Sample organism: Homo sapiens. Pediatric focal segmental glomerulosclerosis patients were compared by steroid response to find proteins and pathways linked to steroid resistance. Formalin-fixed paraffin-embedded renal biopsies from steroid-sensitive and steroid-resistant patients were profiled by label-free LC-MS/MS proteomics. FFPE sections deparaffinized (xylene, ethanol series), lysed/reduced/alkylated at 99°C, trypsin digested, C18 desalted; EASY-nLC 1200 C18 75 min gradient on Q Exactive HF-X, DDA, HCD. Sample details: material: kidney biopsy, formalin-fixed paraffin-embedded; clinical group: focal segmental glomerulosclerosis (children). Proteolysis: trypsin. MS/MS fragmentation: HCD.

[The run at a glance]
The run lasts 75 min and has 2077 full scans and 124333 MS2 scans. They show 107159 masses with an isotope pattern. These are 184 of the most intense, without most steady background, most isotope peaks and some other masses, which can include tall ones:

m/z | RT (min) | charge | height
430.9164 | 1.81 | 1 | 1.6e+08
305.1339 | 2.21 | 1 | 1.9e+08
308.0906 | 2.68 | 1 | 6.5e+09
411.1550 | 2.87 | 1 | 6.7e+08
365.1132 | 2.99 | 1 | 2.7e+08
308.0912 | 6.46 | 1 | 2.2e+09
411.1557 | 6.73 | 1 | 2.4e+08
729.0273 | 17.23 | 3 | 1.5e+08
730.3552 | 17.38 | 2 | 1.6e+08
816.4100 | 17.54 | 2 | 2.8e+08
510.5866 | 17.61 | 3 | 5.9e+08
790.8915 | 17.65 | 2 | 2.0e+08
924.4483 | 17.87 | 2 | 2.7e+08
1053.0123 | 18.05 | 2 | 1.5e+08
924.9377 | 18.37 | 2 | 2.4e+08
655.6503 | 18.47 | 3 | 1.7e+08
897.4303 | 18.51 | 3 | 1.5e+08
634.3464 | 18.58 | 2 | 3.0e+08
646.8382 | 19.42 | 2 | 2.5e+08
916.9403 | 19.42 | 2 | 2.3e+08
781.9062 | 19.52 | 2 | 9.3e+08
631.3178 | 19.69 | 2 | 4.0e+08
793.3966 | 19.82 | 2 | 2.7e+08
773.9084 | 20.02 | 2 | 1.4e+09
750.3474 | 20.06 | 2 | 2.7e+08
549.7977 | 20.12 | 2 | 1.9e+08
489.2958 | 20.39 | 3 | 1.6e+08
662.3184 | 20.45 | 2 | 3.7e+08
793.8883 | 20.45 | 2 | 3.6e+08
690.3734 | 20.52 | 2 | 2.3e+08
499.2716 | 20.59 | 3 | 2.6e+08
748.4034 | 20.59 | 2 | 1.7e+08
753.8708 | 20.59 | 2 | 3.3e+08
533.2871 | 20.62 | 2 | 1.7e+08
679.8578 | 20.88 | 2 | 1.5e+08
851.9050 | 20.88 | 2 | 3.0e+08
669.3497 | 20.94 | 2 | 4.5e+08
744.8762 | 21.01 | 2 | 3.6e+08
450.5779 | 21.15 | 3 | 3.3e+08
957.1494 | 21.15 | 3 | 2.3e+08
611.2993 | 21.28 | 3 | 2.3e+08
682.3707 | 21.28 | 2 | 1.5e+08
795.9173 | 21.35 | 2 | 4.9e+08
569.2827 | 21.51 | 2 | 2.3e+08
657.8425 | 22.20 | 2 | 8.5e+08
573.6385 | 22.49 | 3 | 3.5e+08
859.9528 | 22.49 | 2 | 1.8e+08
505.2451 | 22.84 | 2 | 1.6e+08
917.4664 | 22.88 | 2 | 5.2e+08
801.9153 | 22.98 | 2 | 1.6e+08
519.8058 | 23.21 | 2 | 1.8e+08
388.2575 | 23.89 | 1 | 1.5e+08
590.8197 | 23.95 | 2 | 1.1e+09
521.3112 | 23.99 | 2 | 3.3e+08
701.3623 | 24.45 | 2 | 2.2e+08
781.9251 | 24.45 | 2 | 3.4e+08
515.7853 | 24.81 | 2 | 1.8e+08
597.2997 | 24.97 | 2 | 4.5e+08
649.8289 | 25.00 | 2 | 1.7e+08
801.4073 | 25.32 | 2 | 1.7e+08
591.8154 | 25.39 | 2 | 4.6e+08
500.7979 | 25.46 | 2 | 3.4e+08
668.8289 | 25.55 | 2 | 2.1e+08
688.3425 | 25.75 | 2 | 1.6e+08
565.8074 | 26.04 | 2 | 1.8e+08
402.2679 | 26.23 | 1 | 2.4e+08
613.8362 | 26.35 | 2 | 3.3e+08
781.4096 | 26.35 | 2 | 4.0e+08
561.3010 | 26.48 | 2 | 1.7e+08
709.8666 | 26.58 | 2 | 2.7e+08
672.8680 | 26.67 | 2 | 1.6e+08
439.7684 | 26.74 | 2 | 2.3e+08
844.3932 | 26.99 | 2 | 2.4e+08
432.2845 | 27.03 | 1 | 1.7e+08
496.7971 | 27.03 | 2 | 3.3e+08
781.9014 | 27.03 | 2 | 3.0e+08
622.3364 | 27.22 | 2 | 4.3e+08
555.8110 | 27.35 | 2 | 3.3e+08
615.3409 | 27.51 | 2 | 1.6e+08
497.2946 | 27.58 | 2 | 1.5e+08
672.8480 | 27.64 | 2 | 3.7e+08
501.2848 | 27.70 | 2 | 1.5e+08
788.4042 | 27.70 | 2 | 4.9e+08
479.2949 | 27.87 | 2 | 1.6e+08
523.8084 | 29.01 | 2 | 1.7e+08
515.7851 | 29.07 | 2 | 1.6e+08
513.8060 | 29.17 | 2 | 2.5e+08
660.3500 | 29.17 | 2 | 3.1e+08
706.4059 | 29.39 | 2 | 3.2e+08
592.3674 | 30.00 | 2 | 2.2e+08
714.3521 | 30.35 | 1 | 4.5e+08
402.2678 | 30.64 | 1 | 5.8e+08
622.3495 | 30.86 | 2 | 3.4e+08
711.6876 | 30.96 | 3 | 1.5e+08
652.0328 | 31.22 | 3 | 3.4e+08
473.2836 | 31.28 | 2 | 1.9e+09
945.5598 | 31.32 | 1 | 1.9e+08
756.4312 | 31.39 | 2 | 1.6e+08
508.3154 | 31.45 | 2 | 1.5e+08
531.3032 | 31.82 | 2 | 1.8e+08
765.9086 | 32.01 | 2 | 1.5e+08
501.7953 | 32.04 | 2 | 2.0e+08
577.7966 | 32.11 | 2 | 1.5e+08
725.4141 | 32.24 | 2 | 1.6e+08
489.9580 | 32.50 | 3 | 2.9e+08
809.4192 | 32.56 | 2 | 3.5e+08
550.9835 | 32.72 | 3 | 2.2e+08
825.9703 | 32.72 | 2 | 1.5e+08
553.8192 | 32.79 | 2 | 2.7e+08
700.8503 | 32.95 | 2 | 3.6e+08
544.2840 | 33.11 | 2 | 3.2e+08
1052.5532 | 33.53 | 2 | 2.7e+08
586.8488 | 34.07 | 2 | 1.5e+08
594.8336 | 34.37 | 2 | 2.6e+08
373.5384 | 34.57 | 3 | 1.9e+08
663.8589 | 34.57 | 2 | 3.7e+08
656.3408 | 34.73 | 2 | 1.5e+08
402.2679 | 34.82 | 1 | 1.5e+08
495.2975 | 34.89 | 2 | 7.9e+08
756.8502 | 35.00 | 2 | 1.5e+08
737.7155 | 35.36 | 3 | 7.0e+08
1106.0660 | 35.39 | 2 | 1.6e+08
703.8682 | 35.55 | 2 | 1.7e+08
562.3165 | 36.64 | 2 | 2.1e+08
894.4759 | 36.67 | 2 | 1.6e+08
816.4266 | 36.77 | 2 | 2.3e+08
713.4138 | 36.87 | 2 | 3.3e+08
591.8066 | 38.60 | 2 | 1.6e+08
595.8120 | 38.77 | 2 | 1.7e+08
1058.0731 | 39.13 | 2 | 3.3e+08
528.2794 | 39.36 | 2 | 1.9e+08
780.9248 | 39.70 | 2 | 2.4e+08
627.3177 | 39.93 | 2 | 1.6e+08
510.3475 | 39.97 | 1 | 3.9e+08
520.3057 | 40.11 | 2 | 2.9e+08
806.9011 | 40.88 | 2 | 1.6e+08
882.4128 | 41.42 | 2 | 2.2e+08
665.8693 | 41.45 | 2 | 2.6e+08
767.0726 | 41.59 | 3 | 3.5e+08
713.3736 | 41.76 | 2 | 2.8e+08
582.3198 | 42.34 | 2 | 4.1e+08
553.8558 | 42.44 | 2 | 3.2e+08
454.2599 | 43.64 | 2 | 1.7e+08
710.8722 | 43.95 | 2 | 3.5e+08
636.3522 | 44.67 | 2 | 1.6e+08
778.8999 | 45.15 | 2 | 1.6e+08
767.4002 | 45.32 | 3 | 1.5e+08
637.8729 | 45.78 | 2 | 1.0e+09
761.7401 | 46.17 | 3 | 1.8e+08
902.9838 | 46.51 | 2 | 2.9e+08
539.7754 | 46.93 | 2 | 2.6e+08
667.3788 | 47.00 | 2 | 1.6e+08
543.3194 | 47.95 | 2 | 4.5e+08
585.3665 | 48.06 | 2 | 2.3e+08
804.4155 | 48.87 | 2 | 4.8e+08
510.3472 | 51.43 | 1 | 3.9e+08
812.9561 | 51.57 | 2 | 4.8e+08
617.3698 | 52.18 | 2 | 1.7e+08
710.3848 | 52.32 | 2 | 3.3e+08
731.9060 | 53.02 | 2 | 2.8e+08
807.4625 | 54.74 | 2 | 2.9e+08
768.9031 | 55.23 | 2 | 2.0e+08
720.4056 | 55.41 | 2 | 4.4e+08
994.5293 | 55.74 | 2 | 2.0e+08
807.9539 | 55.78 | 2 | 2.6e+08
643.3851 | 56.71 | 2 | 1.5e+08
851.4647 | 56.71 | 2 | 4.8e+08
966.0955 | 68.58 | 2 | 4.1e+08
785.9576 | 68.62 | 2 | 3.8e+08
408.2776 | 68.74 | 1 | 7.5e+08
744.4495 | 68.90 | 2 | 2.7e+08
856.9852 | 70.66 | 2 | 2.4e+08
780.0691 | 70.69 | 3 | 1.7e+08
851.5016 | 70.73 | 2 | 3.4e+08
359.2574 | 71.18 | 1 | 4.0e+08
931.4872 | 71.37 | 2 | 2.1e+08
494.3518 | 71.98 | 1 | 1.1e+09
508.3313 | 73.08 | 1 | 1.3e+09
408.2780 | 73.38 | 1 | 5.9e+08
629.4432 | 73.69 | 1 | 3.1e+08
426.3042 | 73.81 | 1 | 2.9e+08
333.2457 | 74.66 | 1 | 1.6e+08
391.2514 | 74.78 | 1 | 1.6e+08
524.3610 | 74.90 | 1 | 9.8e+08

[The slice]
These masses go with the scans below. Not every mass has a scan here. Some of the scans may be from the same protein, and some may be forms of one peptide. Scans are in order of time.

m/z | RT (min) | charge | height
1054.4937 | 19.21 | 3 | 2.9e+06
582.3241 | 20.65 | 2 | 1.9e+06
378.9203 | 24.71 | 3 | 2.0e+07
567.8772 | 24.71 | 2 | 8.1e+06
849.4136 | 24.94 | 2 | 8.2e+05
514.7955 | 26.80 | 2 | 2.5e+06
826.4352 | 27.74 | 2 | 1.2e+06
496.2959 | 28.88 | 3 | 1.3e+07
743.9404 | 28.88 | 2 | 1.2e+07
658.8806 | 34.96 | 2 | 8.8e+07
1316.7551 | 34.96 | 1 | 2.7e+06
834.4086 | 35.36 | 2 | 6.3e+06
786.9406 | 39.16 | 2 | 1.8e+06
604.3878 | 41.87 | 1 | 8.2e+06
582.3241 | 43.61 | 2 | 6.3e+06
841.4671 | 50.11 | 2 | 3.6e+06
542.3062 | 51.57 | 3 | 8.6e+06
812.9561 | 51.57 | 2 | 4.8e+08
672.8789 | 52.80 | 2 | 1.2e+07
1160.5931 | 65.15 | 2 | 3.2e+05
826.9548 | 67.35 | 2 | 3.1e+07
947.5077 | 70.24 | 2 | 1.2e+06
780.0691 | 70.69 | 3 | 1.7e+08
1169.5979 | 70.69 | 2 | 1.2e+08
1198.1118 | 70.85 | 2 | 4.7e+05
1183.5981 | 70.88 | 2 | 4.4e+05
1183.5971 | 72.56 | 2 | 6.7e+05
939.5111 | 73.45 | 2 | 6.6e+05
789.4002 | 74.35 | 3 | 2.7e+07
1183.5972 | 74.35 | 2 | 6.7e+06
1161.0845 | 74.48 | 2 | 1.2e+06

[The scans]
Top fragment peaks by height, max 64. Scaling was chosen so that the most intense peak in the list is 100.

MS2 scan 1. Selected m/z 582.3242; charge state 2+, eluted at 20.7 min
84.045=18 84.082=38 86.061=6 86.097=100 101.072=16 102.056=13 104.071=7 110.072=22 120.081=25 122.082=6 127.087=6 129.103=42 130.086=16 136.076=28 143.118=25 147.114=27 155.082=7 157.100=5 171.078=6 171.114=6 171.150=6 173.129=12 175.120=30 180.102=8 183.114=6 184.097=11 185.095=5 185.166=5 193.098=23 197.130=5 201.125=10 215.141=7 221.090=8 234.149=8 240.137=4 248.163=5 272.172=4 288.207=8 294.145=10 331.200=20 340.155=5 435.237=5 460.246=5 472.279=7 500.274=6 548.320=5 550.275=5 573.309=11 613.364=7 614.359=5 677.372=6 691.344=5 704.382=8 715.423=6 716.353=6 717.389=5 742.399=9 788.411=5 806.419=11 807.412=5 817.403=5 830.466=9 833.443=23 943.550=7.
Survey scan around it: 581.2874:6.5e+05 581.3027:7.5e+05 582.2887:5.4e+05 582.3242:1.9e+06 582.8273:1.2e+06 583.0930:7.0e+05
Fragment matches: 147.114 [y1 +K], 234.149 [y2 +S], 331.200 [y3 +P], 460.246 [y4 +E], 830.466 [y7 +DK[+14.0157]L], 943.550 [y8 +L], 472.279 [y8²⁺], 221.090 [b2 +GY], 833.443 [b7], 129.103 [y1-H2O], 130.086 [y1-NH3], 193.098 [a2], 573.309 [parent-H2O²⁺], 500.274 [int. DK[+14.0157]LE], 84.045 [imm. E-H2O], 84.082 [imm. K-NH3], 86.097 [imm. L/I], 102.056 [imm. E], 136.076 [imm. Y]
Candidates:
1. GYLDK[+14.0157]LEPSK, probability 0.70
2. GYLD[+14.0157]KLEPSK, probability 0.15
3. another sequence or form, probability 0.15
Localization is not certain.

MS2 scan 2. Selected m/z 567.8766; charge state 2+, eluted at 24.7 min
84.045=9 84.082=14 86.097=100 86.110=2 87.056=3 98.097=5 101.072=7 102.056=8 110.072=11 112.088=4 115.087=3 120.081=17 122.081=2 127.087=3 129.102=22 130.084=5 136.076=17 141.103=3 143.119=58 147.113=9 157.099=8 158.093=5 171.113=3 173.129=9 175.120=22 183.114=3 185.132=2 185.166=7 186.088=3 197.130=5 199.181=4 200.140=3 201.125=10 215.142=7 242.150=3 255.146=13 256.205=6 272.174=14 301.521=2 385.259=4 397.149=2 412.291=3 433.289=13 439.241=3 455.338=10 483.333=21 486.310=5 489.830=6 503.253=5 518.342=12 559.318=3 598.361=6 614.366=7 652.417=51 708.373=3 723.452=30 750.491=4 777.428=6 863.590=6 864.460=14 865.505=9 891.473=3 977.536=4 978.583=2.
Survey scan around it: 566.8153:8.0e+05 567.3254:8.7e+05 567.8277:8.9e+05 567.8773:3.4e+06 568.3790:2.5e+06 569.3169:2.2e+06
Fragment matches: 175.120 [y1 +R], 272.174 [y2 +P], 385.259 [y3 +I], 652.417 [y6 +PGI], 723.452 [y7 +A], 433.289 [y8²⁺ +K[+14.0157]], 489.830 [y9²⁺ +L], 518.342 [y10²⁺ +G], 157.099 [b2 +VG], 412.291 [b4 +LK[+14.0157]], 483.333 [b5 +A], 750.491 [b8 +PGI], 863.590 [b9 +I], 158.093 [y1-NH3], 255.146 [y2-NH3], 129.102 [a2], 455.338 [a5], 143.119 [int. GL-CO], 171.113 [int. GL], 256.205 [int. LK[+14.0157]], 86.097 [imm. L/I], 112.088 [imm. R-NH3]
Candidates:
1. VGLK[+14.0157]APGIIPR, probability 0.90

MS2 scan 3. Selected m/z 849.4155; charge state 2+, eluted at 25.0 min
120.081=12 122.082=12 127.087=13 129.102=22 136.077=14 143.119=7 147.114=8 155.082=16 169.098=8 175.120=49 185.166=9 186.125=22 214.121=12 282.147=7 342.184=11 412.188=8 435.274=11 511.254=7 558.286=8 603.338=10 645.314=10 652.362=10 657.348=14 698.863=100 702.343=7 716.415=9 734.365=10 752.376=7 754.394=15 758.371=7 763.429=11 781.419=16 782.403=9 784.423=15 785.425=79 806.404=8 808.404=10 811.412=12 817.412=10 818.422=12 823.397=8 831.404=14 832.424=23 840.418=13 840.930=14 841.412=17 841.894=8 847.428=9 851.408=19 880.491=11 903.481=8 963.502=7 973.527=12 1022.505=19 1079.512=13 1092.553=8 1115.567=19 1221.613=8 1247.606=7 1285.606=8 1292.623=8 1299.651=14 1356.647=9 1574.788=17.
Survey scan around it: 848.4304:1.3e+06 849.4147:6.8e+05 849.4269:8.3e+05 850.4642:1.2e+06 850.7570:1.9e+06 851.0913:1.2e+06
Fragment matches: 147.114 [y1 +K], 781.419 [y7], 880.491 [y8 +V], 1285.606 [y11 +EEM[+15.9949]], 1356.647 [y12 +A], 214.121 [b2 +NV], 342.184 [b3 +Q], 129.102 [y1-H2O], 1221.613 [y11-CH4SO], 186.125 [a2], 817.412 [parent-CH4SO²⁺], 840.418 [parent-H2O²⁺], 120.081 [imm. F]
Candidates:
1. NVQAEEM[+15.9949]VE[+14.0157]FSSGLK, probability 0.35
2. another sequence or form, probability 0.65

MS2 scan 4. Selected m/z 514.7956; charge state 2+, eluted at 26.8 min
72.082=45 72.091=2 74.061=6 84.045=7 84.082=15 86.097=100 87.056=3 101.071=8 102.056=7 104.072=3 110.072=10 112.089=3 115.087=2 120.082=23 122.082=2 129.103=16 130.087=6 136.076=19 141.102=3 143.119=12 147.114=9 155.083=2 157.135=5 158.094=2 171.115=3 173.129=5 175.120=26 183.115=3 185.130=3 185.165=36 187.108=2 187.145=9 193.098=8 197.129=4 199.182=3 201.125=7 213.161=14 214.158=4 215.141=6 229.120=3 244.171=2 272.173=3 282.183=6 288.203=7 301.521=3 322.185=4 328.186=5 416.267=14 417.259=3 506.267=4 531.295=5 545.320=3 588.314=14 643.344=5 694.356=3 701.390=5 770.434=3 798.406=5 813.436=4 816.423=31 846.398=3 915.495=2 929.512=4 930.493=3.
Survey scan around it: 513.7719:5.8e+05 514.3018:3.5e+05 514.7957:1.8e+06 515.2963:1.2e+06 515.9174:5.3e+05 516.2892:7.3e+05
Fragment matches: 175.120 [y1 +R], 416.267 [y4 +GIA], 531.295 [y5 +D], 588.314 [y6 +G], 701.390 [y7 +I], 816.423 [y8 +S[+27.9949]], 929.512 [y9 +L], 213.161 [b2 +VL], 328.186 [b3 +S[+27.9949]], 158.094 [y1-NH3], 798.406 [y8-H2O], 185.165 [a2], 143.119 [int. IG-CO], 157.135 [int. IA-CO], 171.115 [int. IG], 185.130 [int. IA], 201.125 [int. LS[+27.9949]-CO], 229.120 [int. LS[+27.9949]], 72.082 [imm. V], 86.097 [imm. L/I], 112.089 [imm. R-NH3]
Candidates:
1. VLS[+27.9949]IGDGIAR, probability 0.90

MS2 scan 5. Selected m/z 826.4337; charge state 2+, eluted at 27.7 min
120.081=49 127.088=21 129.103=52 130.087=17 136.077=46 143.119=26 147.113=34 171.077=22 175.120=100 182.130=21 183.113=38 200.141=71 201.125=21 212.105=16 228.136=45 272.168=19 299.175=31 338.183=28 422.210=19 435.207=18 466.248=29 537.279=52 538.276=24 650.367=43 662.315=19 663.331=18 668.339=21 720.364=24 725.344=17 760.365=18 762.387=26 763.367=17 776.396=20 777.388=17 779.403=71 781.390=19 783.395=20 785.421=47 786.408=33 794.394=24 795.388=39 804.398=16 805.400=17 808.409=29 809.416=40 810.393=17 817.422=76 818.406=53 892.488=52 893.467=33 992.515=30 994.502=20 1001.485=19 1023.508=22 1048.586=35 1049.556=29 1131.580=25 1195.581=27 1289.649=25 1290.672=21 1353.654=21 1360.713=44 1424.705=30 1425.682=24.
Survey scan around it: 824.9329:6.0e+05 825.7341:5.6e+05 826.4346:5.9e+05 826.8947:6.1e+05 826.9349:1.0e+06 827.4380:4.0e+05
Fragment matches: 175.120 [y1 +R], 338.183 [y2 +Y], 466.248 [y3 +Q], 537.279 [y4 +A], 650.367 [y5 +L], 779.403 [y6 +E], 892.488 [y7 +L], 1048.586 [y8 +K[+27.9949]], 1424.705 [y12], 762.387 [y13²⁺ +V], 228.136 [b2 +QV], 299.175 [b3 +A], 760.365 [b7], 668.339 [y11-H2O²⁺], 200.141 [a2], 817.422 [parent-H2O²⁺], 136.077 [imm. Y]
Candidates:
1. QVAGTM[+15.9949]K[+27.9949]LELAQYR, probability 0.90

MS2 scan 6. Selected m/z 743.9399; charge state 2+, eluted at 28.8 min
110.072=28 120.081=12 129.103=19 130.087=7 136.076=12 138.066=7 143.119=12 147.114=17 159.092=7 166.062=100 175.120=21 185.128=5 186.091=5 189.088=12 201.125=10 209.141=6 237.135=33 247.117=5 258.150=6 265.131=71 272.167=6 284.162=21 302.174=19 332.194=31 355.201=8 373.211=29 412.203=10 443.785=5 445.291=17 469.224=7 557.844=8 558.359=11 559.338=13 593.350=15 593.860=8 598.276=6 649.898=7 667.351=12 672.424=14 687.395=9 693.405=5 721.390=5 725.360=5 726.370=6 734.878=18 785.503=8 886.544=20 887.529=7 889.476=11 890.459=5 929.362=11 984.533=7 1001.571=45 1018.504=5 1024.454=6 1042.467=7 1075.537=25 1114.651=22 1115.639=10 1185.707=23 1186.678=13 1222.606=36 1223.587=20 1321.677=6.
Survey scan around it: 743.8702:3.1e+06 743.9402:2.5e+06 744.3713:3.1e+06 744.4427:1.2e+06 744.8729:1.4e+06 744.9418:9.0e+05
Fragment matches: 175.120 [y1 +R], 445.291 [y3 +QK[+14.0157]], 559.338 [y4 +N], 672.424 [y5 +I], 785.503 [y6 +I], 886.544 [y7 +T], 443.785 [y7²⁺], 1001.571 [y8 +D], 1114.651 [y9 +I], 557.844 [y9²⁺], 1185.707 [y10 +A], 593.350 [y10²⁺], 649.898 [y11²⁺ +I], 693.405 [y12²⁺ +S], 189.088 [b2 +TS], 302.174 [b3 +I], 373.211 [b4 +A], 984.533 [y8-NH3], 284.162 [b3-H2O], 355.201 [b4-H2O]
Candidates:
1. TSIAIDTIINQK[+14.0157]R, probability 0.90

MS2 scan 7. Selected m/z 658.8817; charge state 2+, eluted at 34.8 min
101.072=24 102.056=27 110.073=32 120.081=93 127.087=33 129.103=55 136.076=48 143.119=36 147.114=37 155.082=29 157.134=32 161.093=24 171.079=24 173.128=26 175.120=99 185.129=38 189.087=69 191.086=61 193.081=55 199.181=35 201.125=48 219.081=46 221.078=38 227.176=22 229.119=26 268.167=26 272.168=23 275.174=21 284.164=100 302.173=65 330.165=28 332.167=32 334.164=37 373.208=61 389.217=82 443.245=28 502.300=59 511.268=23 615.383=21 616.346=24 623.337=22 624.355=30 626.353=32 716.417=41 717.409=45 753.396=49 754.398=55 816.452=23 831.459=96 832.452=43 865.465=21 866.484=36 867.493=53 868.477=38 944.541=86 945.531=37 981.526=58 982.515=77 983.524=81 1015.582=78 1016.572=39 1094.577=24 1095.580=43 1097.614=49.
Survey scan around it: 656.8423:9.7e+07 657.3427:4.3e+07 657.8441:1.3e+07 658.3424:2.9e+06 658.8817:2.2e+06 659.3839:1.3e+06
Against scan 6, this peptide measures about 170.12 Da lighter. Recurring here: scan 6's b2, b3 and b4. Shifted by that mass: scan 6's y3 to 275.174 (y2 here), y4 to 389.217 (y3 here), y5 to 502.300 (y4 here), y6 to 615.383 (y5 here), y8 to 831.459 (y7 here).
Fragment matches: 147.114 [y1 +K], 275.174 [y2 +Q], 389.217 [y3 +N], 502.300 [y4 +I], 615.383 [y5 +I], 831.459 [y7 +DT], 944.541 [y8 +I], 1015.582 [y9 +A], 189.087 [b2 +TS], 302.173 [b3 +I], 373.208 [b4 +A], 129.103 [y1-H2O], 171.079 [b2-H2O], 284.164 [b3-H2O], 161.093 [a2], 330.165 [int. IDT], 101.072 [imm. Q]
Candidates:
1. TSIAIDTIINQK, probability 0.99

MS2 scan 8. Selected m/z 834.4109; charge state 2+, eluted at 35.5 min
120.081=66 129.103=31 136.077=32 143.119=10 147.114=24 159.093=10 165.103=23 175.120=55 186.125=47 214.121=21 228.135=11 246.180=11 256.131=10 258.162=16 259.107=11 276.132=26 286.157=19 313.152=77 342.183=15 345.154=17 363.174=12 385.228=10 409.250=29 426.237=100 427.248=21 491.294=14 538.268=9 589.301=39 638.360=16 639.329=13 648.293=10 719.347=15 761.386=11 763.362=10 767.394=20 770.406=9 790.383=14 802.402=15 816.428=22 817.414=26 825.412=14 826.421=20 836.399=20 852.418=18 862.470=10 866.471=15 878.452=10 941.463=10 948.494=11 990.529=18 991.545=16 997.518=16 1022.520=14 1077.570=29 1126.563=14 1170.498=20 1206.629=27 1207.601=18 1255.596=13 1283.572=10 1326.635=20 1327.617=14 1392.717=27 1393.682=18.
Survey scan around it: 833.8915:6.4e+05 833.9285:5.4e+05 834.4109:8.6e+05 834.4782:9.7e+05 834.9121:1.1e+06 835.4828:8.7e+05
Fragment matches: 147.114 [y1 +K], 491.294 [y5], 638.360 [y6 +F], 767.394 [y7 +E], 866.471 [y8 +V], 997.518 [y9 +M], 1126.563 [y10 +E], 1255.596 [y11 +E], 1326.635 [y12 +A], 214.121 [b2 +NV], 342.183 [b3 +Q], 129.103 [y1-H2O], 719.347 [y13-NH3²⁺], 186.125 [a2], 825.412 [parent-H2O²⁺], 120.081 [imm. F]
Candidates:
1. NVQAEEMVEFSSGLK, probability 0.99

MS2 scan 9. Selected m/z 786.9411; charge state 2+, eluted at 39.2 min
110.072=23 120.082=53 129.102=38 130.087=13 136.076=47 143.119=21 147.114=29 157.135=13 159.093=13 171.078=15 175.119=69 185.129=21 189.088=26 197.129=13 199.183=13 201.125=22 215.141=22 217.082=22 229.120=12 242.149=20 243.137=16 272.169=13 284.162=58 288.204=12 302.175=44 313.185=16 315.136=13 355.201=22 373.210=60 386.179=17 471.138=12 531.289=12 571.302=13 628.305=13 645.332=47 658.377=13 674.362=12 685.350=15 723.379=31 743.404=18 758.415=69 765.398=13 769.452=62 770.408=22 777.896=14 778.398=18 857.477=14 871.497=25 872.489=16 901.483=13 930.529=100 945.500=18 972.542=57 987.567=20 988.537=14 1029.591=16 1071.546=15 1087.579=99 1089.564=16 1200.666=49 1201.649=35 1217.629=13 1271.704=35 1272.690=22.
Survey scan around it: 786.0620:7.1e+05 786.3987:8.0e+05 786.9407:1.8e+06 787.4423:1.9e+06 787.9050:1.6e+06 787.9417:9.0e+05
Compared with scan 6, the neutral mass is about 86.00 Da heavier. Recurring here: that scan's b2, b3, b4 and y1. Shifted by that mass: scan 6's y3 to 531.289, y4 to 645.332, y5 to 758.415, y6 to 871.497, y7 to 972.542.
Fragment matches: 175.119 [y1 +R], 531.289 [y3 +QK[+100.0160]], 645.332 [y4 +N], 758.415 [y5 +I], 871.497 [y6 +I], 972.542 [y7 +T], 1087.579 [y8 +D], 1200.666 [y9 +I], 1271.704 [y10 +A], 189.088 [b2 +TS], 302.175 [b3 +I], 373.210 [b4 +A], 628.305 [y4-NH3], 171.078 [b2-H2O], 284.162 [b3-H2O], 355.201 [b4-H2O], 157.135 [int. IA-CO], 185.129 [int. IA], 197.129 [int. TI-H2O], 201.125 [int. SI], 215.141 [int. TI], 217.082 [int. DT], 229.120 [int. ID]
Candidates:
1. TSIAIDTIINQK[+100.0160]R, probability 0.90

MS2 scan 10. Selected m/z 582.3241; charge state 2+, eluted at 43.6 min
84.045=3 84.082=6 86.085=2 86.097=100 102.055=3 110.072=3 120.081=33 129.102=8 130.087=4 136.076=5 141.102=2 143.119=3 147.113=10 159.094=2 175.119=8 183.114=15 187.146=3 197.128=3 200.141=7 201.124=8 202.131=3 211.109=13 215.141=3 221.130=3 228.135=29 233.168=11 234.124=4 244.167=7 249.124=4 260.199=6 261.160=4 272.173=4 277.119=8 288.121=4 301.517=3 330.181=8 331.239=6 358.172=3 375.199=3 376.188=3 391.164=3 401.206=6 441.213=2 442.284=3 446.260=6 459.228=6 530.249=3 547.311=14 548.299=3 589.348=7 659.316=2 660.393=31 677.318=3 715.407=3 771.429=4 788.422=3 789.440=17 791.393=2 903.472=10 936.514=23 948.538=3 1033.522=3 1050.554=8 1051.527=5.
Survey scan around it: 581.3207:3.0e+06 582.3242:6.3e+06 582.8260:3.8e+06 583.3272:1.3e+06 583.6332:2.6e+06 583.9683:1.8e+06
Fragment matches: 147.113 [y1 +K], 260.199 [y2 +L], 331.239 [y3 +A], 446.260 [y4 +D], 547.311 [y5 +T], 660.393 [y6 +L], 789.440 [y7 +E], 936.514 [y8 +F], 1050.554 [y9 +N], 228.135 [b2 +LN], 375.199 [b3 +F], 129.102 [y1-H2O], 130.087 [y1-NH3], 771.429 [y7-H2O], 1033.522 [y9-NH3], 211.109 [b2-NH3], 358.172 [b3-NH3], 200.141 [a2], 187.146 [int. LT-CO], 197.128 [int. LT-H2O], 215.141 [int. LT], 249.124 [int. FE-CO], 277.119 [int. FE], 288.121 [int. TDA], 391.164 [int. NFE], 401.206 [int. LTDA], 84.045 [imm. E-H2O], 84.082 [imm. K-NH3], 86.097 [imm. L/I], 102.055 [imm. E], 120.081 [imm. F]
Candidates:
1. LNFELTDALK, probability 0.99

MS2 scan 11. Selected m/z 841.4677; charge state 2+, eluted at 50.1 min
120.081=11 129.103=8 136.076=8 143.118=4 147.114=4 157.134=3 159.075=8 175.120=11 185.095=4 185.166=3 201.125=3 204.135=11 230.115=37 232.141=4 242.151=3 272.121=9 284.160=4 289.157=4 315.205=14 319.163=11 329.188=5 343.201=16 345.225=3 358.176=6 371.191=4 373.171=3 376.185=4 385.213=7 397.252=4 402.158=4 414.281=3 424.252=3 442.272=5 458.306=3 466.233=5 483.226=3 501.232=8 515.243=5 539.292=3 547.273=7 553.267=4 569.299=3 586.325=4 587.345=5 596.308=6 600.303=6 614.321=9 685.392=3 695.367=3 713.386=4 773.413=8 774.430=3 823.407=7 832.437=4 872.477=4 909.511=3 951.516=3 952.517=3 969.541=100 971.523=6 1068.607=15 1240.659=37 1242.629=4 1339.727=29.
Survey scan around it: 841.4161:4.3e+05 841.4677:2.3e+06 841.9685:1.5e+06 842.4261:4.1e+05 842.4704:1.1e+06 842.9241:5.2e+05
Fragment matches: 175.120 [y1 +R], 232.141 [y2 +G], 345.225 [y3 +L], 458.306 [y4 +L], 587.345 [y5 +E], 773.413 [y7 +GE], 872.477 [y8 +V], 969.541 [y9 +P], 1068.607 [y10 +V], 1240.659 [y11 +D[+57.0215]], 1339.727 [y12 +V], 159.075 [b2 +TG], 230.115 [b3 +A], 343.201 [b4 +I], 442.272 [b5 +V], 614.321 [b6 +D[+57.0215]], 713.386 [b7 +V], 909.511 [b9 +PV], 951.516 [y9-H2O], 952.517 [y9-NH3], 424.252 [b5-H2O], 596.308 [b6-H2O], 695.367 [b7-H2O], 315.205 [a4], 586.325 [a6], 685.392 [a7], 242.151 [int. GAI], 371.191 [int. VD[+57.0215]V]
Candidates:
1. TGAIVD[+57.0215]VPVGEELLGR, probability 0.90

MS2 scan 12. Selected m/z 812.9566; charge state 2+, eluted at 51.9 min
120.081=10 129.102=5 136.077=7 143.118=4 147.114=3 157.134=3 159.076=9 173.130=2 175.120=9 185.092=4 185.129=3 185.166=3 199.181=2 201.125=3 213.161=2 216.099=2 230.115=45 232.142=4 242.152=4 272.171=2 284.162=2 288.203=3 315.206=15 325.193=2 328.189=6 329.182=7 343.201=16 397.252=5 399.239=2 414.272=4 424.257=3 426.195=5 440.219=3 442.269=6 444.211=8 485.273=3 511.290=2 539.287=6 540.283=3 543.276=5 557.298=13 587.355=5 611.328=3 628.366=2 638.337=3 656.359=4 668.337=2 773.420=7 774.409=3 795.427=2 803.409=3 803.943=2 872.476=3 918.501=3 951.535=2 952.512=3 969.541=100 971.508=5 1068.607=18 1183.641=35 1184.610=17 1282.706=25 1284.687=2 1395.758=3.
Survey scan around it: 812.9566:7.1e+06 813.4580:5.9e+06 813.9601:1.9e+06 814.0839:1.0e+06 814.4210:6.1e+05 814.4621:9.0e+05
Against scan 11, this peptide measures about 57.02 Da lighter. The peaks in common include scan 11's b5, y1, y2, y5, y7, y8, y9 and y10. Shifted by that mass: that scan's b6 to 557.298, b7 to 656.359, y11 to 1183.641, y12 to 1282.706.
Fragment matches: 175.120 [y1 +R], 232.142 [y2 +G], 587.355 [y5 +ELL], 773.420 [y7 +GE], 872.476 [y8 +V], 969.541 [y9 +P], 485.273 [y9²⁺], 1068.607 [y10 +V], 1183.641 [y11 +D], 1282.706 [y12 +V], 159.076 [b2 +TG], 230.115 [b3 +A], 343.201 [b4 +I], 442.269 [b5 +V], 557.298 [b6 +D], 656.359 [b7 +V], 951.535 [y9-H2O], 952.512 [y9-NH3], 325.193 [b4-H2O], 424.257 [b5-H2O], 539.287 [b6-H2O], 315.206 [a4], 414.272 [a5], 628.366 [a7], 803.943 [parent-H2O²⁺], 157.134 [int. AI-CO], 185.129 [int. AI], 185.166 [int. IV-CO], 213.161 [int. IV], 242.152 [int. GAI], 328.189 [int. IVD]
Candidates:
1. TGAIVDVPVGEELLGR, probability 0.99

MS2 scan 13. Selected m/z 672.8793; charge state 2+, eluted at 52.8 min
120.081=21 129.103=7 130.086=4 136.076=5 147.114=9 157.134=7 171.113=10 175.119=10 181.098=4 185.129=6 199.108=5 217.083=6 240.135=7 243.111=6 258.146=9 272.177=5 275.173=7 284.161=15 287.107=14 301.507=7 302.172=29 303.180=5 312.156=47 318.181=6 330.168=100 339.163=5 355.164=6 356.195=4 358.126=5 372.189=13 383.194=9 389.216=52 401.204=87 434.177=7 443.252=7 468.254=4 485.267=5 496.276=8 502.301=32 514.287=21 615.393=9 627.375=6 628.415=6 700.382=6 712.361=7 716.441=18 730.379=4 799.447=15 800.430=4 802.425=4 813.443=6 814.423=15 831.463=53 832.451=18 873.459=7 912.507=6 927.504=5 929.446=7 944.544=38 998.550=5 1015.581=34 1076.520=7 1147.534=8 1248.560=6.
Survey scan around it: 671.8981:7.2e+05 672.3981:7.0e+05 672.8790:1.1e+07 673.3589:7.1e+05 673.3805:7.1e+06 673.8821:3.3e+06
Relative to scan 7, this peptide measures about 28.00 Da heavier. Recurring here: that scan's y1, y2, y3, y4, y5, y7, y8 and y9. Shifted by that mass: scan 7's b2 to 217.083, b3 to 330.168, b4 to 401.204.
Fragment matches: 147.114 [y1 +K], 275.173 [y2 +Q], 389.216 [y3 +N], 502.301 [y4 +I], 615.393 [y5 +I], 716.441 [y6 +T], 831.463 [y7 +D], 944.544 [y8 +I], 1015.581 [y9 +A], 217.083 [b2 +[+27.9949]-TS], 330.168 [b3 +I], 401.204 [b4 +A], 514.287 [b5 +I], 129.103 [y1-H2O], 130.086 [y1-NH3], 258.146 [y2-NH3], 372.189 [y3-NH3], 813.443 [y7-H2O], 998.550 [y9-NH3], 312.156 [b3-H2O], 383.194 [b4-H2O], 496.276 [b5-H2O], 712.361 [b7-H2O], 302.172 [a3], 157.134 [int. IA-CO], 185.129 [int. IA], 243.111 [int. NQ], 356.195 [int. INQ], 443.252 [int. IDTI]
Candidates:
1. [+27.9949]-TSIAIDTIINQK, probability 0.90

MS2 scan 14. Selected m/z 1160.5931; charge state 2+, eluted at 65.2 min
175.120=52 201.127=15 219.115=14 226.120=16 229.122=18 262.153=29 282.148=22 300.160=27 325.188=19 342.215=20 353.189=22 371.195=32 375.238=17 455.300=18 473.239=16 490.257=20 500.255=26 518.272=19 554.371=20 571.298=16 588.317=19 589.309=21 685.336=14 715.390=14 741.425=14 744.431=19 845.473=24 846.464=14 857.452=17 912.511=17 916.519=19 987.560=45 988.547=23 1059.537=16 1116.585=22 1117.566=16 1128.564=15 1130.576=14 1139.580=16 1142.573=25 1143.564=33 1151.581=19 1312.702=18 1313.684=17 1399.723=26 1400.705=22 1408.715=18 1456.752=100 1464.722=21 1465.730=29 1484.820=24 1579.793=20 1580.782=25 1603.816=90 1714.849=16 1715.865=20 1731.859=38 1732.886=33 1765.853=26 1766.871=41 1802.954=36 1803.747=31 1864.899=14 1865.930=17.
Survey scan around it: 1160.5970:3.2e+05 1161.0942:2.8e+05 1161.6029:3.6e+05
Fragment matches: 175.120 [y1 +R], 262.153 [y2 +S], 375.238 [y3 +L], 744.431 [y6 +QQL], 845.473 [y7 +T], 916.519 [y8 +A], 987.560 [y9 +A], 1312.702 [y12 +D[-18.0106]LD], 1399.723 [y13 +S], 1456.752 [y14 +G], 1603.816 [y15 +F], 1731.859 [y16 +Q], 229.122 [b2 +EV], 300.160 [b3 +A], 371.195 [b4 +A], 518.272 [b5 +F], 589.309 [b6 +A], 1714.849 [y16-NH3], 857.452 [y16-H2O²⁺], 282.148 [b3-H2O], 353.189 [b4-H2O], 500.255 [b5-H2O], 571.298 [b6-H2O], 201.127 [a2], 1151.581 [parent-H2O²⁺], 219.115 [int. AF], 1715.865 [y16-NH3 isotope]
Candidates:
1. EVAAFAQFGSD[-18.0106]LDAATQQLLSR, probability 0.45
2. EVAAFAQFGSDLD[-18.0106]AATQQLLSR, probability 0.45
3. another sequence or form, probability 0.10
Localization is not certain.

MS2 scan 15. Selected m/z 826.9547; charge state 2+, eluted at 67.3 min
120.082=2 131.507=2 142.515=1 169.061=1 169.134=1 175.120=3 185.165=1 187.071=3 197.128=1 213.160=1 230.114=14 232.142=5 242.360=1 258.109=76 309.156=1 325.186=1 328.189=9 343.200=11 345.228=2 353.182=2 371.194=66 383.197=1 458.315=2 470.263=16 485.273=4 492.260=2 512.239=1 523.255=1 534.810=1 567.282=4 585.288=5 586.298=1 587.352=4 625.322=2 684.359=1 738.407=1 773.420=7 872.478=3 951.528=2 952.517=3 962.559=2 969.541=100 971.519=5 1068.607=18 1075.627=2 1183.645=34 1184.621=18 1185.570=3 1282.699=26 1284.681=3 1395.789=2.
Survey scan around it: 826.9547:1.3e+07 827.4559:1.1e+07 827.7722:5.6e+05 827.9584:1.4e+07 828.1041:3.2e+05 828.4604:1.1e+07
Against scan 12, this peptide measures about 28.00 Da heavier. The peaks in common include that scan's y5, y7, y8, y9, y9²⁺, y10, y11 and y12. Moved by the same mass: that scan's b2 to 187.071, b3 to 258.109, b4 to 371.194, b5 to 470.263, b6 to 585.288.
Fragment matches: 175.120 [y1 +R], 232.142 [y2 +G], 345.228 [y3 +L], 458.315 [y4 +L], 587.352 [y5 +E], 773.420 [y7 +GE], 872.478 [y8 +V], 969.541 [y9 +P], 485.273 [y9²⁺], 1068.607 [y10 +V], 534.810 [y10²⁺], 1183.645 [y11 +D], 1282.699 [y12 +V], 1395.789 [y13 +I], 187.071 [b2 +[+27.9949]-TG], 258.109 [b3 +A], 371.194 [b4 +I], 470.263 [b5 +V], 585.288 [b6 +D], 684.359 [b7 +V], 951.528 [y9-H2O], 952.517 [y9-NH3], 169.061 [b2-H2O], 353.182 [b4-H2O], 567.282 [b6-H2O], 230.114 [a3], 343.200 [a4], 169.134 [int. VP-CO], 185.165 [int. IV-CO], 197.128 [int. VP], 213.160 [int. IV], 328.189 [int. IVD], 383.197 [int. PVGE], 512.239 [int. PVGEE], 625.322 [int. PVGEEL]
Candidates:
1. [+27.9949]-TGAIVDVPVGEELLGR, probability 0.90

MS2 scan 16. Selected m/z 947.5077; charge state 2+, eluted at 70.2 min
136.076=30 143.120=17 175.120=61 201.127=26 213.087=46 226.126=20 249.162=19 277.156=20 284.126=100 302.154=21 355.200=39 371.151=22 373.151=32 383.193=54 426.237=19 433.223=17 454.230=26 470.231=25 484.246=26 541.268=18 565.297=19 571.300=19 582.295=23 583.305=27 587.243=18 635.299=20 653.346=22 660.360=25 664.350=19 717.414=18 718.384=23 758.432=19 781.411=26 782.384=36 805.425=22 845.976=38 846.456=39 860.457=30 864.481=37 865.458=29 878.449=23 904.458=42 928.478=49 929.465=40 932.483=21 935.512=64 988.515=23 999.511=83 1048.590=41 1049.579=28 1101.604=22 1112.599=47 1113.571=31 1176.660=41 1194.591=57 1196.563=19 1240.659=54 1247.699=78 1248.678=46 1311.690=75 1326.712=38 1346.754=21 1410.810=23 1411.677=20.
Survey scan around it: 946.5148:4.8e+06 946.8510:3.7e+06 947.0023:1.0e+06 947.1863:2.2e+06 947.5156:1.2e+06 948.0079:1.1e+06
Fragment matches: 175.120 [y1 +R], 653.346 [y5], 781.411 [y6 +Q], 928.478 [y7 +F], 999.511 [y8 +A], 1112.599 [y9 +L], 1240.659 [y10 +Q], 1311.690 [y11 +A], 201.127 [b2 +LS], 484.246 [b5 +PDA], 583.305 [b6 +V], 717.414 [y6-CH4SO], 864.481 [y7-CH4SO], 935.512 [y8-CH4SO], 1176.660 [y10-CH4SO], 1247.699 [y11-CH4SO], 565.297 [b6-H2O], 878.449 [b9-NH3], 284.126 [int. PDA], 383.193 [int. PDAV], 454.230 [int. PDAVA], 582.295 [int. PDAVAQ]
Candidates:
1. LSPDAVAQLAFQM[+15.9949]AFLR, probability 0.99

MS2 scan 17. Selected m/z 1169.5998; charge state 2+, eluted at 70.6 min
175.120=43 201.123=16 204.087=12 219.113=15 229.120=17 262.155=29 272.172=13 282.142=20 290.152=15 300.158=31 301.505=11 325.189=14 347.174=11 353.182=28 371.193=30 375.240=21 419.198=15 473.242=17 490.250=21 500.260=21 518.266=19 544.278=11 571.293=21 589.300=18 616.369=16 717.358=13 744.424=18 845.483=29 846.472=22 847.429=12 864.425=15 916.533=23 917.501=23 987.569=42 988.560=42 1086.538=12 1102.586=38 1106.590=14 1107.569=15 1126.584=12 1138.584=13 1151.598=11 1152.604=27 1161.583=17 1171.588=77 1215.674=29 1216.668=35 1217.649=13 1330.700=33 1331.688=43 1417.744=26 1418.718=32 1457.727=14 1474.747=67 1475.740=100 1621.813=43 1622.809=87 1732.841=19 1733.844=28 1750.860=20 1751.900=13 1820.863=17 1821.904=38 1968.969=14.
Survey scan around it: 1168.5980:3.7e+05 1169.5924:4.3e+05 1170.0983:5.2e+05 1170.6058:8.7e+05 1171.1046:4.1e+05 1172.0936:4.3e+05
Fragment matches: 175.120 [y1 +R], 262.155 [y2 +S], 375.240 [y3 +L], 616.369 [y5 +QL], 744.424 [y6 +Q], 845.483 [y7 +T], 916.533 [y8 +A], 987.569 [y9 +A], 1102.586 [y10 +D], 1215.674 [y11 +L], 1330.700 [y12 +D], 1417.744 [y13 +S], 1474.747 [y14 +G], 1621.813 [y15 +F], 229.120 [b2 +EV], 300.158 [b3 +A], 371.193 [b4 +A], 518.266 [b5 +F], 589.300 [b6 +A], 717.358 [b7 +Q], 864.425 [b8 +F], 1457.727 [y14-NH3], 1732.841 [y16-NH3], 282.142 [b3-H2O], 353.182 [b4-H2O], 500.260 [b5-H2O], 571.293 [b6-H2O], 201.123 [a2], 219.113 [int. AF], 290.152 [int. AAF], 347.174 [int. FAQ], 1216.668 [y11 isotope], 1475.740 [y14 isotope], 1733.844 [y16-NH3 isotope]
Candidates:
1. EVAAFAQFGSDLDAATQQLLSR, probability 0.99

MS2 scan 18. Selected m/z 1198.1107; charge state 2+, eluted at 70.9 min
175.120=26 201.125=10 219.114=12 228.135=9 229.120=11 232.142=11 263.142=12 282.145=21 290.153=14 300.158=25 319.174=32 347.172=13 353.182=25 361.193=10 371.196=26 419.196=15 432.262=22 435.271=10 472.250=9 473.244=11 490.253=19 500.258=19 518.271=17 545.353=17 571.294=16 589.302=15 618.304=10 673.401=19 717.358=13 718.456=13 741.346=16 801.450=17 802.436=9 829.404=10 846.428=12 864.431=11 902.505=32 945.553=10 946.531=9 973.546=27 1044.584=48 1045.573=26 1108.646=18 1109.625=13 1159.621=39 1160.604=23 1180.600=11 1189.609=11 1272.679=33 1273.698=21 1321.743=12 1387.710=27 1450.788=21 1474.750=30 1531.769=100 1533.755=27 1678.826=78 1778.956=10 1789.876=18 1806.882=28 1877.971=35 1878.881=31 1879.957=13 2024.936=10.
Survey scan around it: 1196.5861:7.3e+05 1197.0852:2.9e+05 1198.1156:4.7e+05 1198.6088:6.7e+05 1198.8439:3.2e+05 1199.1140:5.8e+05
Fragment matches: none
Candidates: unknown

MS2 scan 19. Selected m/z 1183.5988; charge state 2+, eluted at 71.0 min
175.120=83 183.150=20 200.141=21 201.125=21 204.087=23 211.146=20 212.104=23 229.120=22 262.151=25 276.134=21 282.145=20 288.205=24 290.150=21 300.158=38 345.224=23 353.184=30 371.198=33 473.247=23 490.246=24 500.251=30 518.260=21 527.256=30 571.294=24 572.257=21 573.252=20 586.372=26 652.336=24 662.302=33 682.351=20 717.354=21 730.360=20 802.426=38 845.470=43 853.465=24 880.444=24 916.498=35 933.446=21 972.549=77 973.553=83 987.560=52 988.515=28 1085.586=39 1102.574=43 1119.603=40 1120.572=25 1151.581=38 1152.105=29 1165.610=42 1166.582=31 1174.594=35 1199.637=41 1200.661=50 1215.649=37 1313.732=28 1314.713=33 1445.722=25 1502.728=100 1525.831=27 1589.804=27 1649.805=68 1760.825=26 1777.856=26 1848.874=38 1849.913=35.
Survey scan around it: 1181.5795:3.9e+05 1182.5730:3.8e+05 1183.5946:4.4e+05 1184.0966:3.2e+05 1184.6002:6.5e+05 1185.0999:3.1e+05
Relative to scan 17, the neutral mass is about 28.00 Da heavier. Shared peaks include that scan's b5, b7, y1, y2, y7, y9, y10 and y11. Shifted by that mass: that scan's y13 to 1445.722, y14 to 1502.728, y15 to 1649.805.
Fragment matches: 175.120 [y1 +R], 262.151 [y2 +S], 845.470 [y7], 987.560 [y9 +AA], 1102.574 [y10 +D], 1215.649 [y11 +L], 1445.722 [y13 +S[+27.9949]D], 1502.728 [y14 +G], 1649.805 [y15 +F], 1777.856 [y16 +Q], 1848.874 [y17 +A], 229.120 [b2 +EV], 300.158 [b3 +A], 371.198 [b4 +A], 518.260 [b5 +F], 717.354 [b7 +AQ], 1760.825 [y16-NH3], 880.444 [y16-H2O²⁺], 282.145 [b3-H2O], 353.184 [b4-H2O], 500.251 [b5-H2O], 571.294 [b6-H2O], 201.125 [a2], 1174.594 [parent-H2O²⁺], 276.134 [int. QF], 290.150 [int. AAF]
Candidates:
1. EVAAFAQFGS[+27.9949]DLDAATQQLLSR, probability 0.85
2. another sequence or form, probability 0.15

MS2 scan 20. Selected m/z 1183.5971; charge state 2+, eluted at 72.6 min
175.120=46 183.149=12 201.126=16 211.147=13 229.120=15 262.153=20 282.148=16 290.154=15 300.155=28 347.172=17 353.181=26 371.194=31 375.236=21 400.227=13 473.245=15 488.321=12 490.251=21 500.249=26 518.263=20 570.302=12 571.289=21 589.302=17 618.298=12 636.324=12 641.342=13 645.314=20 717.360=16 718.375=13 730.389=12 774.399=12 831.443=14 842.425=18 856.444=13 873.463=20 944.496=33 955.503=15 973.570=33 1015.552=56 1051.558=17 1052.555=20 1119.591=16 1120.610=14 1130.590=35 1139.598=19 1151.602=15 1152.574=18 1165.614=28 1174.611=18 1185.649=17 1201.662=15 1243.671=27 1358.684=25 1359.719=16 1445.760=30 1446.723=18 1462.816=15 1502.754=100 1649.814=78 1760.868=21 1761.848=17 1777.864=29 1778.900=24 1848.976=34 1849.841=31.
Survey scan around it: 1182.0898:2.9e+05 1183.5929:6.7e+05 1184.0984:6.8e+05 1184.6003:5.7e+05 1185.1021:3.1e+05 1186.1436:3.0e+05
The same precursor as scan 19, but 2 min later. A modification may sit on another residue here, which would move the fragments between the two sites. Recurring here: scan 19's b4, b5, b7, y1, y2, y14, y15 and y16.
Fragment matches: 175.120 [y1 +R], 262.153 [y2 +S], 375.236 [y3 +L], 488.321 [y4 +L], 1015.552 [y9], 1130.590 [y10 +D], 1243.671 [y11 +L], 1358.684 [y12 +D], 1502.754 [y14 +GS], 1649.814 [y15 +F], 1777.864 [y16 +Q], 229.120 [b2 +EV], 300.155 [b3 +A], 371.194 [b4 +A], 518.263 [b5 +F], 589.302 [b6 +A], 717.360 [b7 +Q], 856.444 [y7-NH3], 1760.868 [y16-NH3], 282.148 [b3-H2O], 353.181 [b4-H2O], 500.249 [b5-H2O], 571.289 [b6-H2O], 201.126 [a2], 290.154 [int. AAF], 347.172 [int. FAQ]
Candidates:
1. EVAAFAQFGSDLDAAT[+27.9949]QQLLSR, probability 0.85
2. another sequence or form, probability 0.15

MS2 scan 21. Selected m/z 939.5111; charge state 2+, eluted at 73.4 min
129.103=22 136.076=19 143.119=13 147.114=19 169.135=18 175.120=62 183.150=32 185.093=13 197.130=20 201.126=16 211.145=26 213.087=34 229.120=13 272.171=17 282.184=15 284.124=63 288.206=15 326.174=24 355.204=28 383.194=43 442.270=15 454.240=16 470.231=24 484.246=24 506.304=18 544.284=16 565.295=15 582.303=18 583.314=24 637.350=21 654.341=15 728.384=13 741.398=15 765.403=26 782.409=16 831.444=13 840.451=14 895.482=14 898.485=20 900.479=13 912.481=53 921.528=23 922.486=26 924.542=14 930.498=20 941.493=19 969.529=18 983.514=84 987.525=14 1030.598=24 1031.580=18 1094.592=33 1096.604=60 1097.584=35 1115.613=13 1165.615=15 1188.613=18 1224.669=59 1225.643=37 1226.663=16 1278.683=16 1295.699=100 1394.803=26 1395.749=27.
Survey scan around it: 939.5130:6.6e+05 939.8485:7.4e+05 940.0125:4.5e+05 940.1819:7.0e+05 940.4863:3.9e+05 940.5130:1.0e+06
Relative to scan 16, this peptide measures about 15.99 Da lighter. Recurring here: scan 16's b2, b5, b6 and y1. Moved by the same mass: scan 16's y5 to 637.350, y6 to 765.403, y7 to 912.481, y8 to 983.514, y9 to 1096.604.
Fragment matches: 175.120 [y1 +R], 288.206 [y2 +L], 506.304 [y4 +AF], 637.350 [y5 +M], 765.403 [y6 +Q], 912.481 [y7 +F], 983.514 [y8 +A], 1096.604 [y9 +L], 1224.669 [y10 +Q], 1295.699 [y11 +A], 201.126 [b2 +LS], 484.246 [b5 +PDA], 583.314 [b6 +V], 654.341 [b7 +A], 782.409 [b8 +Q], 895.482 [b9 +L], 1278.683 [y11-NH3], 565.295 [b6-H2O], 930.498 [parent-H2O²⁺], 185.093 [int. SP], 213.087 [int. PD], 284.124 [int. PDA], 383.194 [int. PDAV]
Candidates:
1. LSPDAVAQLAFQMAFLR, probability 0.99

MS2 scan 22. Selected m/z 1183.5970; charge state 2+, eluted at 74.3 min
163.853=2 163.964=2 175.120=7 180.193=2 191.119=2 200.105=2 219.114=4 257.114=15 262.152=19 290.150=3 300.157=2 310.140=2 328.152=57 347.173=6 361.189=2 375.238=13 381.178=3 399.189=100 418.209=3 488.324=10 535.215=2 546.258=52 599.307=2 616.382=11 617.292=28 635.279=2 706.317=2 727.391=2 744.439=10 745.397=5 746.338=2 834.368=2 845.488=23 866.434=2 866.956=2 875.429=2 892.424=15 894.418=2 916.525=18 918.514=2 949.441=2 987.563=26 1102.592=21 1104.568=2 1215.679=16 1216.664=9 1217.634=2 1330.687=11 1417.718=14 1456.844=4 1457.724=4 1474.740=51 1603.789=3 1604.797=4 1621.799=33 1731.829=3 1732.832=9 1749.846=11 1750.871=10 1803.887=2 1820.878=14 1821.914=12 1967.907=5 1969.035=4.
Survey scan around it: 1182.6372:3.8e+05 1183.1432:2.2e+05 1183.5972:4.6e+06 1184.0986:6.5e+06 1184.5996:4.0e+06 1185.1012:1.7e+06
The same precursor as scan 20, but 2 min later. A modification may sit on another residue here, which would move the fragments between the two sites. Recurring here: that scan's y1, y2, y3 and y4.
Fragment matches: 175.120 [y1 +R], 262.152 [y2 +S], 375.238 [y3 +L], 488.324 [y4 +L], 616.382 [y5 +Q], 744.439 [y6 +Q], 845.488 [y7 +T], 916.525 [y8 +A], 987.563 [y9 +A], 1102.592 [y10 +D], 1215.679 [y11 +L], 1330.687 [y12 +D], 1417.718 [y13 +S], 1474.740 [y14 +G], 1621.799 [y15 +F], 875.429 [y16²⁺ +Q], 257.114 [b2 +[+27.9949]-EV], 328.152 [b3 +A], 399.189 [b4 +A], 546.258 [b5 +F], 617.292 [b6 +A], 892.424 [b8 +QF], 949.441 [b9 +G], 1457.724 [y14-NH3], 1603.789 [y15-H2O], 1604.797 [y15-NH3], 1732.832 [y16-NH3], 866.434 [y16-H2O²⁺], 1803.887 [y17-NH3], 310.140 [b3-H2O], 381.178 [b4-H2O], 300.157 [a3], 191.119 [int. AF-CO], 200.105 [int. AQ], 219.114 [int. AF], 290.150 [int. AAF], 347.173 [int. FAQ], 361.189 [int. AAFA], 418.209 [int. AFAQ]
Candidates:
1. [+27.9949]-EVAAFAQFGSDLDAATQQLLSR, probability 0.90

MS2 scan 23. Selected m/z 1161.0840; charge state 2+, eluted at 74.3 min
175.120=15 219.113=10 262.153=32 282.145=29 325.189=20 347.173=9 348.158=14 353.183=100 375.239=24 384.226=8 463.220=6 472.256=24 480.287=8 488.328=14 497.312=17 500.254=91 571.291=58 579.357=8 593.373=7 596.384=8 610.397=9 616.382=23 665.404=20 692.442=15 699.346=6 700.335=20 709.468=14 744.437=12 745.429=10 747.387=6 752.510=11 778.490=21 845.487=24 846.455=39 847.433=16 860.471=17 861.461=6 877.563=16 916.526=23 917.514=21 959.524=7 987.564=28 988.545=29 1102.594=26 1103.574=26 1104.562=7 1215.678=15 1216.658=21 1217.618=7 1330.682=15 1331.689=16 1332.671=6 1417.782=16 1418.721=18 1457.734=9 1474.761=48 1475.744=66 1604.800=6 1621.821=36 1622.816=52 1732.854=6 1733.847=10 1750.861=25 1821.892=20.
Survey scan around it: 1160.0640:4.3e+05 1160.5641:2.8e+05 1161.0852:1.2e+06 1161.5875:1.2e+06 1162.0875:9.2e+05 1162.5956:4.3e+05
Relative to scan 17, this peptide measures about 17.03 Da lighter. Shared peaks include that scan's y6, y7, y8, y9, y10, y11, y14 and y15. Shifted by that mass: scan 17's b7 to 700.335.
Fragment matches: 175.120 [y1 +R], 262.153 [y2 +S], 375.239 [y3 +L], 488.328 [y4 +L], 616.382 [y5 +Q], 744.437 [y6 +Q], 845.487 [y7 +T], 916.526 [y8 +A], 987.564 [y9 +A], 1102.594 [y10 +D], 1215.678 [y11 +L], 1474.761 [y14 +GSD], 1621.821 [y15 +F], 1732.854 [y16 +Q[-17.0265]], 700.335 [b7], 1457.734 [y14-NH3], 1604.800 [y15-NH3], 282.145 [b3-H2O], 353.183 [b4-H2O], 500.254 [b5-H2O], 571.291 [b6-H2O], 219.113 [int. AF], 1622.816 [y15 isotope], 1733.847 [y16 isotope]
Candidates:
1. EVAAFAQ[-17.0265]FGSDLDAATQQLLSR, probability 0.75
2. another sequence or form, probability 0.25

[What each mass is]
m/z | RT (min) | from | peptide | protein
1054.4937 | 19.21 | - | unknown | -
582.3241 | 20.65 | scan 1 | GYLDK[+14.0157]LEPSK (site uncertain) | ATP5F1A
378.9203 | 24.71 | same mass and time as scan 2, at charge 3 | VGLK[+14.0157]APGIIPR | ATP5F1A
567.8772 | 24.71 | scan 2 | VGLK[+14.0157]APGIIPR | ATP5F1A
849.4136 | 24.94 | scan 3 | NVQAEEM[+15.9949]VE[+14.0157]FSSGLK (only a guess) | ATP5F1A, if the peptide is right
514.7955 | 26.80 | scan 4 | VLS[+27.9949]IGDGIAR | ATP5F1A
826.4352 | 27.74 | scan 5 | QVAGTM[+15.9949]K[+27.9949]LELAQYR | ATP5F1A
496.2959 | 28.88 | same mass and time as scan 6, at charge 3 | TSIAIDTIINQK[+14.0157]R | ATP5F1A
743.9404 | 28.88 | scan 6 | TSIAIDTIINQK[+14.0157]R | ATP5F1A
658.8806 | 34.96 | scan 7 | TSIAIDTIINQK | ATP5F1A
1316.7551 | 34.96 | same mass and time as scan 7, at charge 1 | TSIAIDTIINQK | ATP5F1A
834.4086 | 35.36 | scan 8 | NVQAEEMVEFSSGLK | ATP5F1A
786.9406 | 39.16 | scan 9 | TSIAIDTIINQK[+100.0160]R | ATP5F1A
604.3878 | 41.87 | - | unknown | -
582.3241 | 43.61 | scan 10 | LNFELTDALK | CPT2
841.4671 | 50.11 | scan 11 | TGAIVD[+57.0215]VPVGEELLGR | ATP5F1A
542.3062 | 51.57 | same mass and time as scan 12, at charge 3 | TGAIVDVPVGEELLGR | ATP5F1A
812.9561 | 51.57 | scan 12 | TGAIVDVPVGEELLGR | ATP5F1A
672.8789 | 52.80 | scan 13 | [+27.9949]-TSIAIDTIINQK | ATP5F1A
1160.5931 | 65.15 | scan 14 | EVAAFAQFGSD[-18.0106]LDAATQQLLSR (site uncertain) | ATP5F1A
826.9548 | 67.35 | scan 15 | [+27.9949]-TGAIVDVPVGEELLGR | ATP5F1A
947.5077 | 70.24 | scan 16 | LSPDAVAQLAFQM[+15.9949]AFLR | CPT2
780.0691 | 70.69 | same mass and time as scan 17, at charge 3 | EVAAFAQFGSDLDAATQQLLSR | ATP5F1A
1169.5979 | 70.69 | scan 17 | EVAAFAQFGSDLDAATQQLLSR | ATP5F1A
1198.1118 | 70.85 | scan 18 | unknown | -
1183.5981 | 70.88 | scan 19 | EVAAFAQFGS[+27.9949]DLDAATQQLLSR | ATP5F1A
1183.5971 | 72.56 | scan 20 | EVAAFAQFGSDLDAAT[+27.9949]QQLLSR | ATP5F1A
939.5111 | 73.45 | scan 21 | LSPDAVAQLAFQMAFLR | CPT2
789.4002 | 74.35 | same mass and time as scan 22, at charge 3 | [+27.9949]-EVAAFAQFGSDLDAATQQLLSR | ATP5F1A
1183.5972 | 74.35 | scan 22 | [+27.9949]-EVAAFAQFGSDLDAATQQLLSR | ATP5F1A
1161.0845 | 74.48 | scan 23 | EVAAFAQ[-17.0265]FGSDLDAATQQLLSR (uncertain) | ATP5F1A, if the peptide is right

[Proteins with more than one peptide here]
- Scans 1, 2, 4, 5, 6, 7, 8, 9, 11, 12, 13, 14, 15, 17, 19, 20 and 22: 9 peptides of ATP synthase F(1) complex subunit alpha, mitochondrial (ATP5F1A, P25705). These scans cover residues 74-83, 89-103, 134-149, 172-182, 219-231, 428-463 and 494-503 of its 553 residues. Scans 3 and 23 may belong here too.
- Scans 10, 16 and 21: 2 peptides of Carnitine O-palmitoyltransferase 2, mitochondrial (CPT2, P23786). These scans cover residues 415-424 and 461-477 of its 658 residues.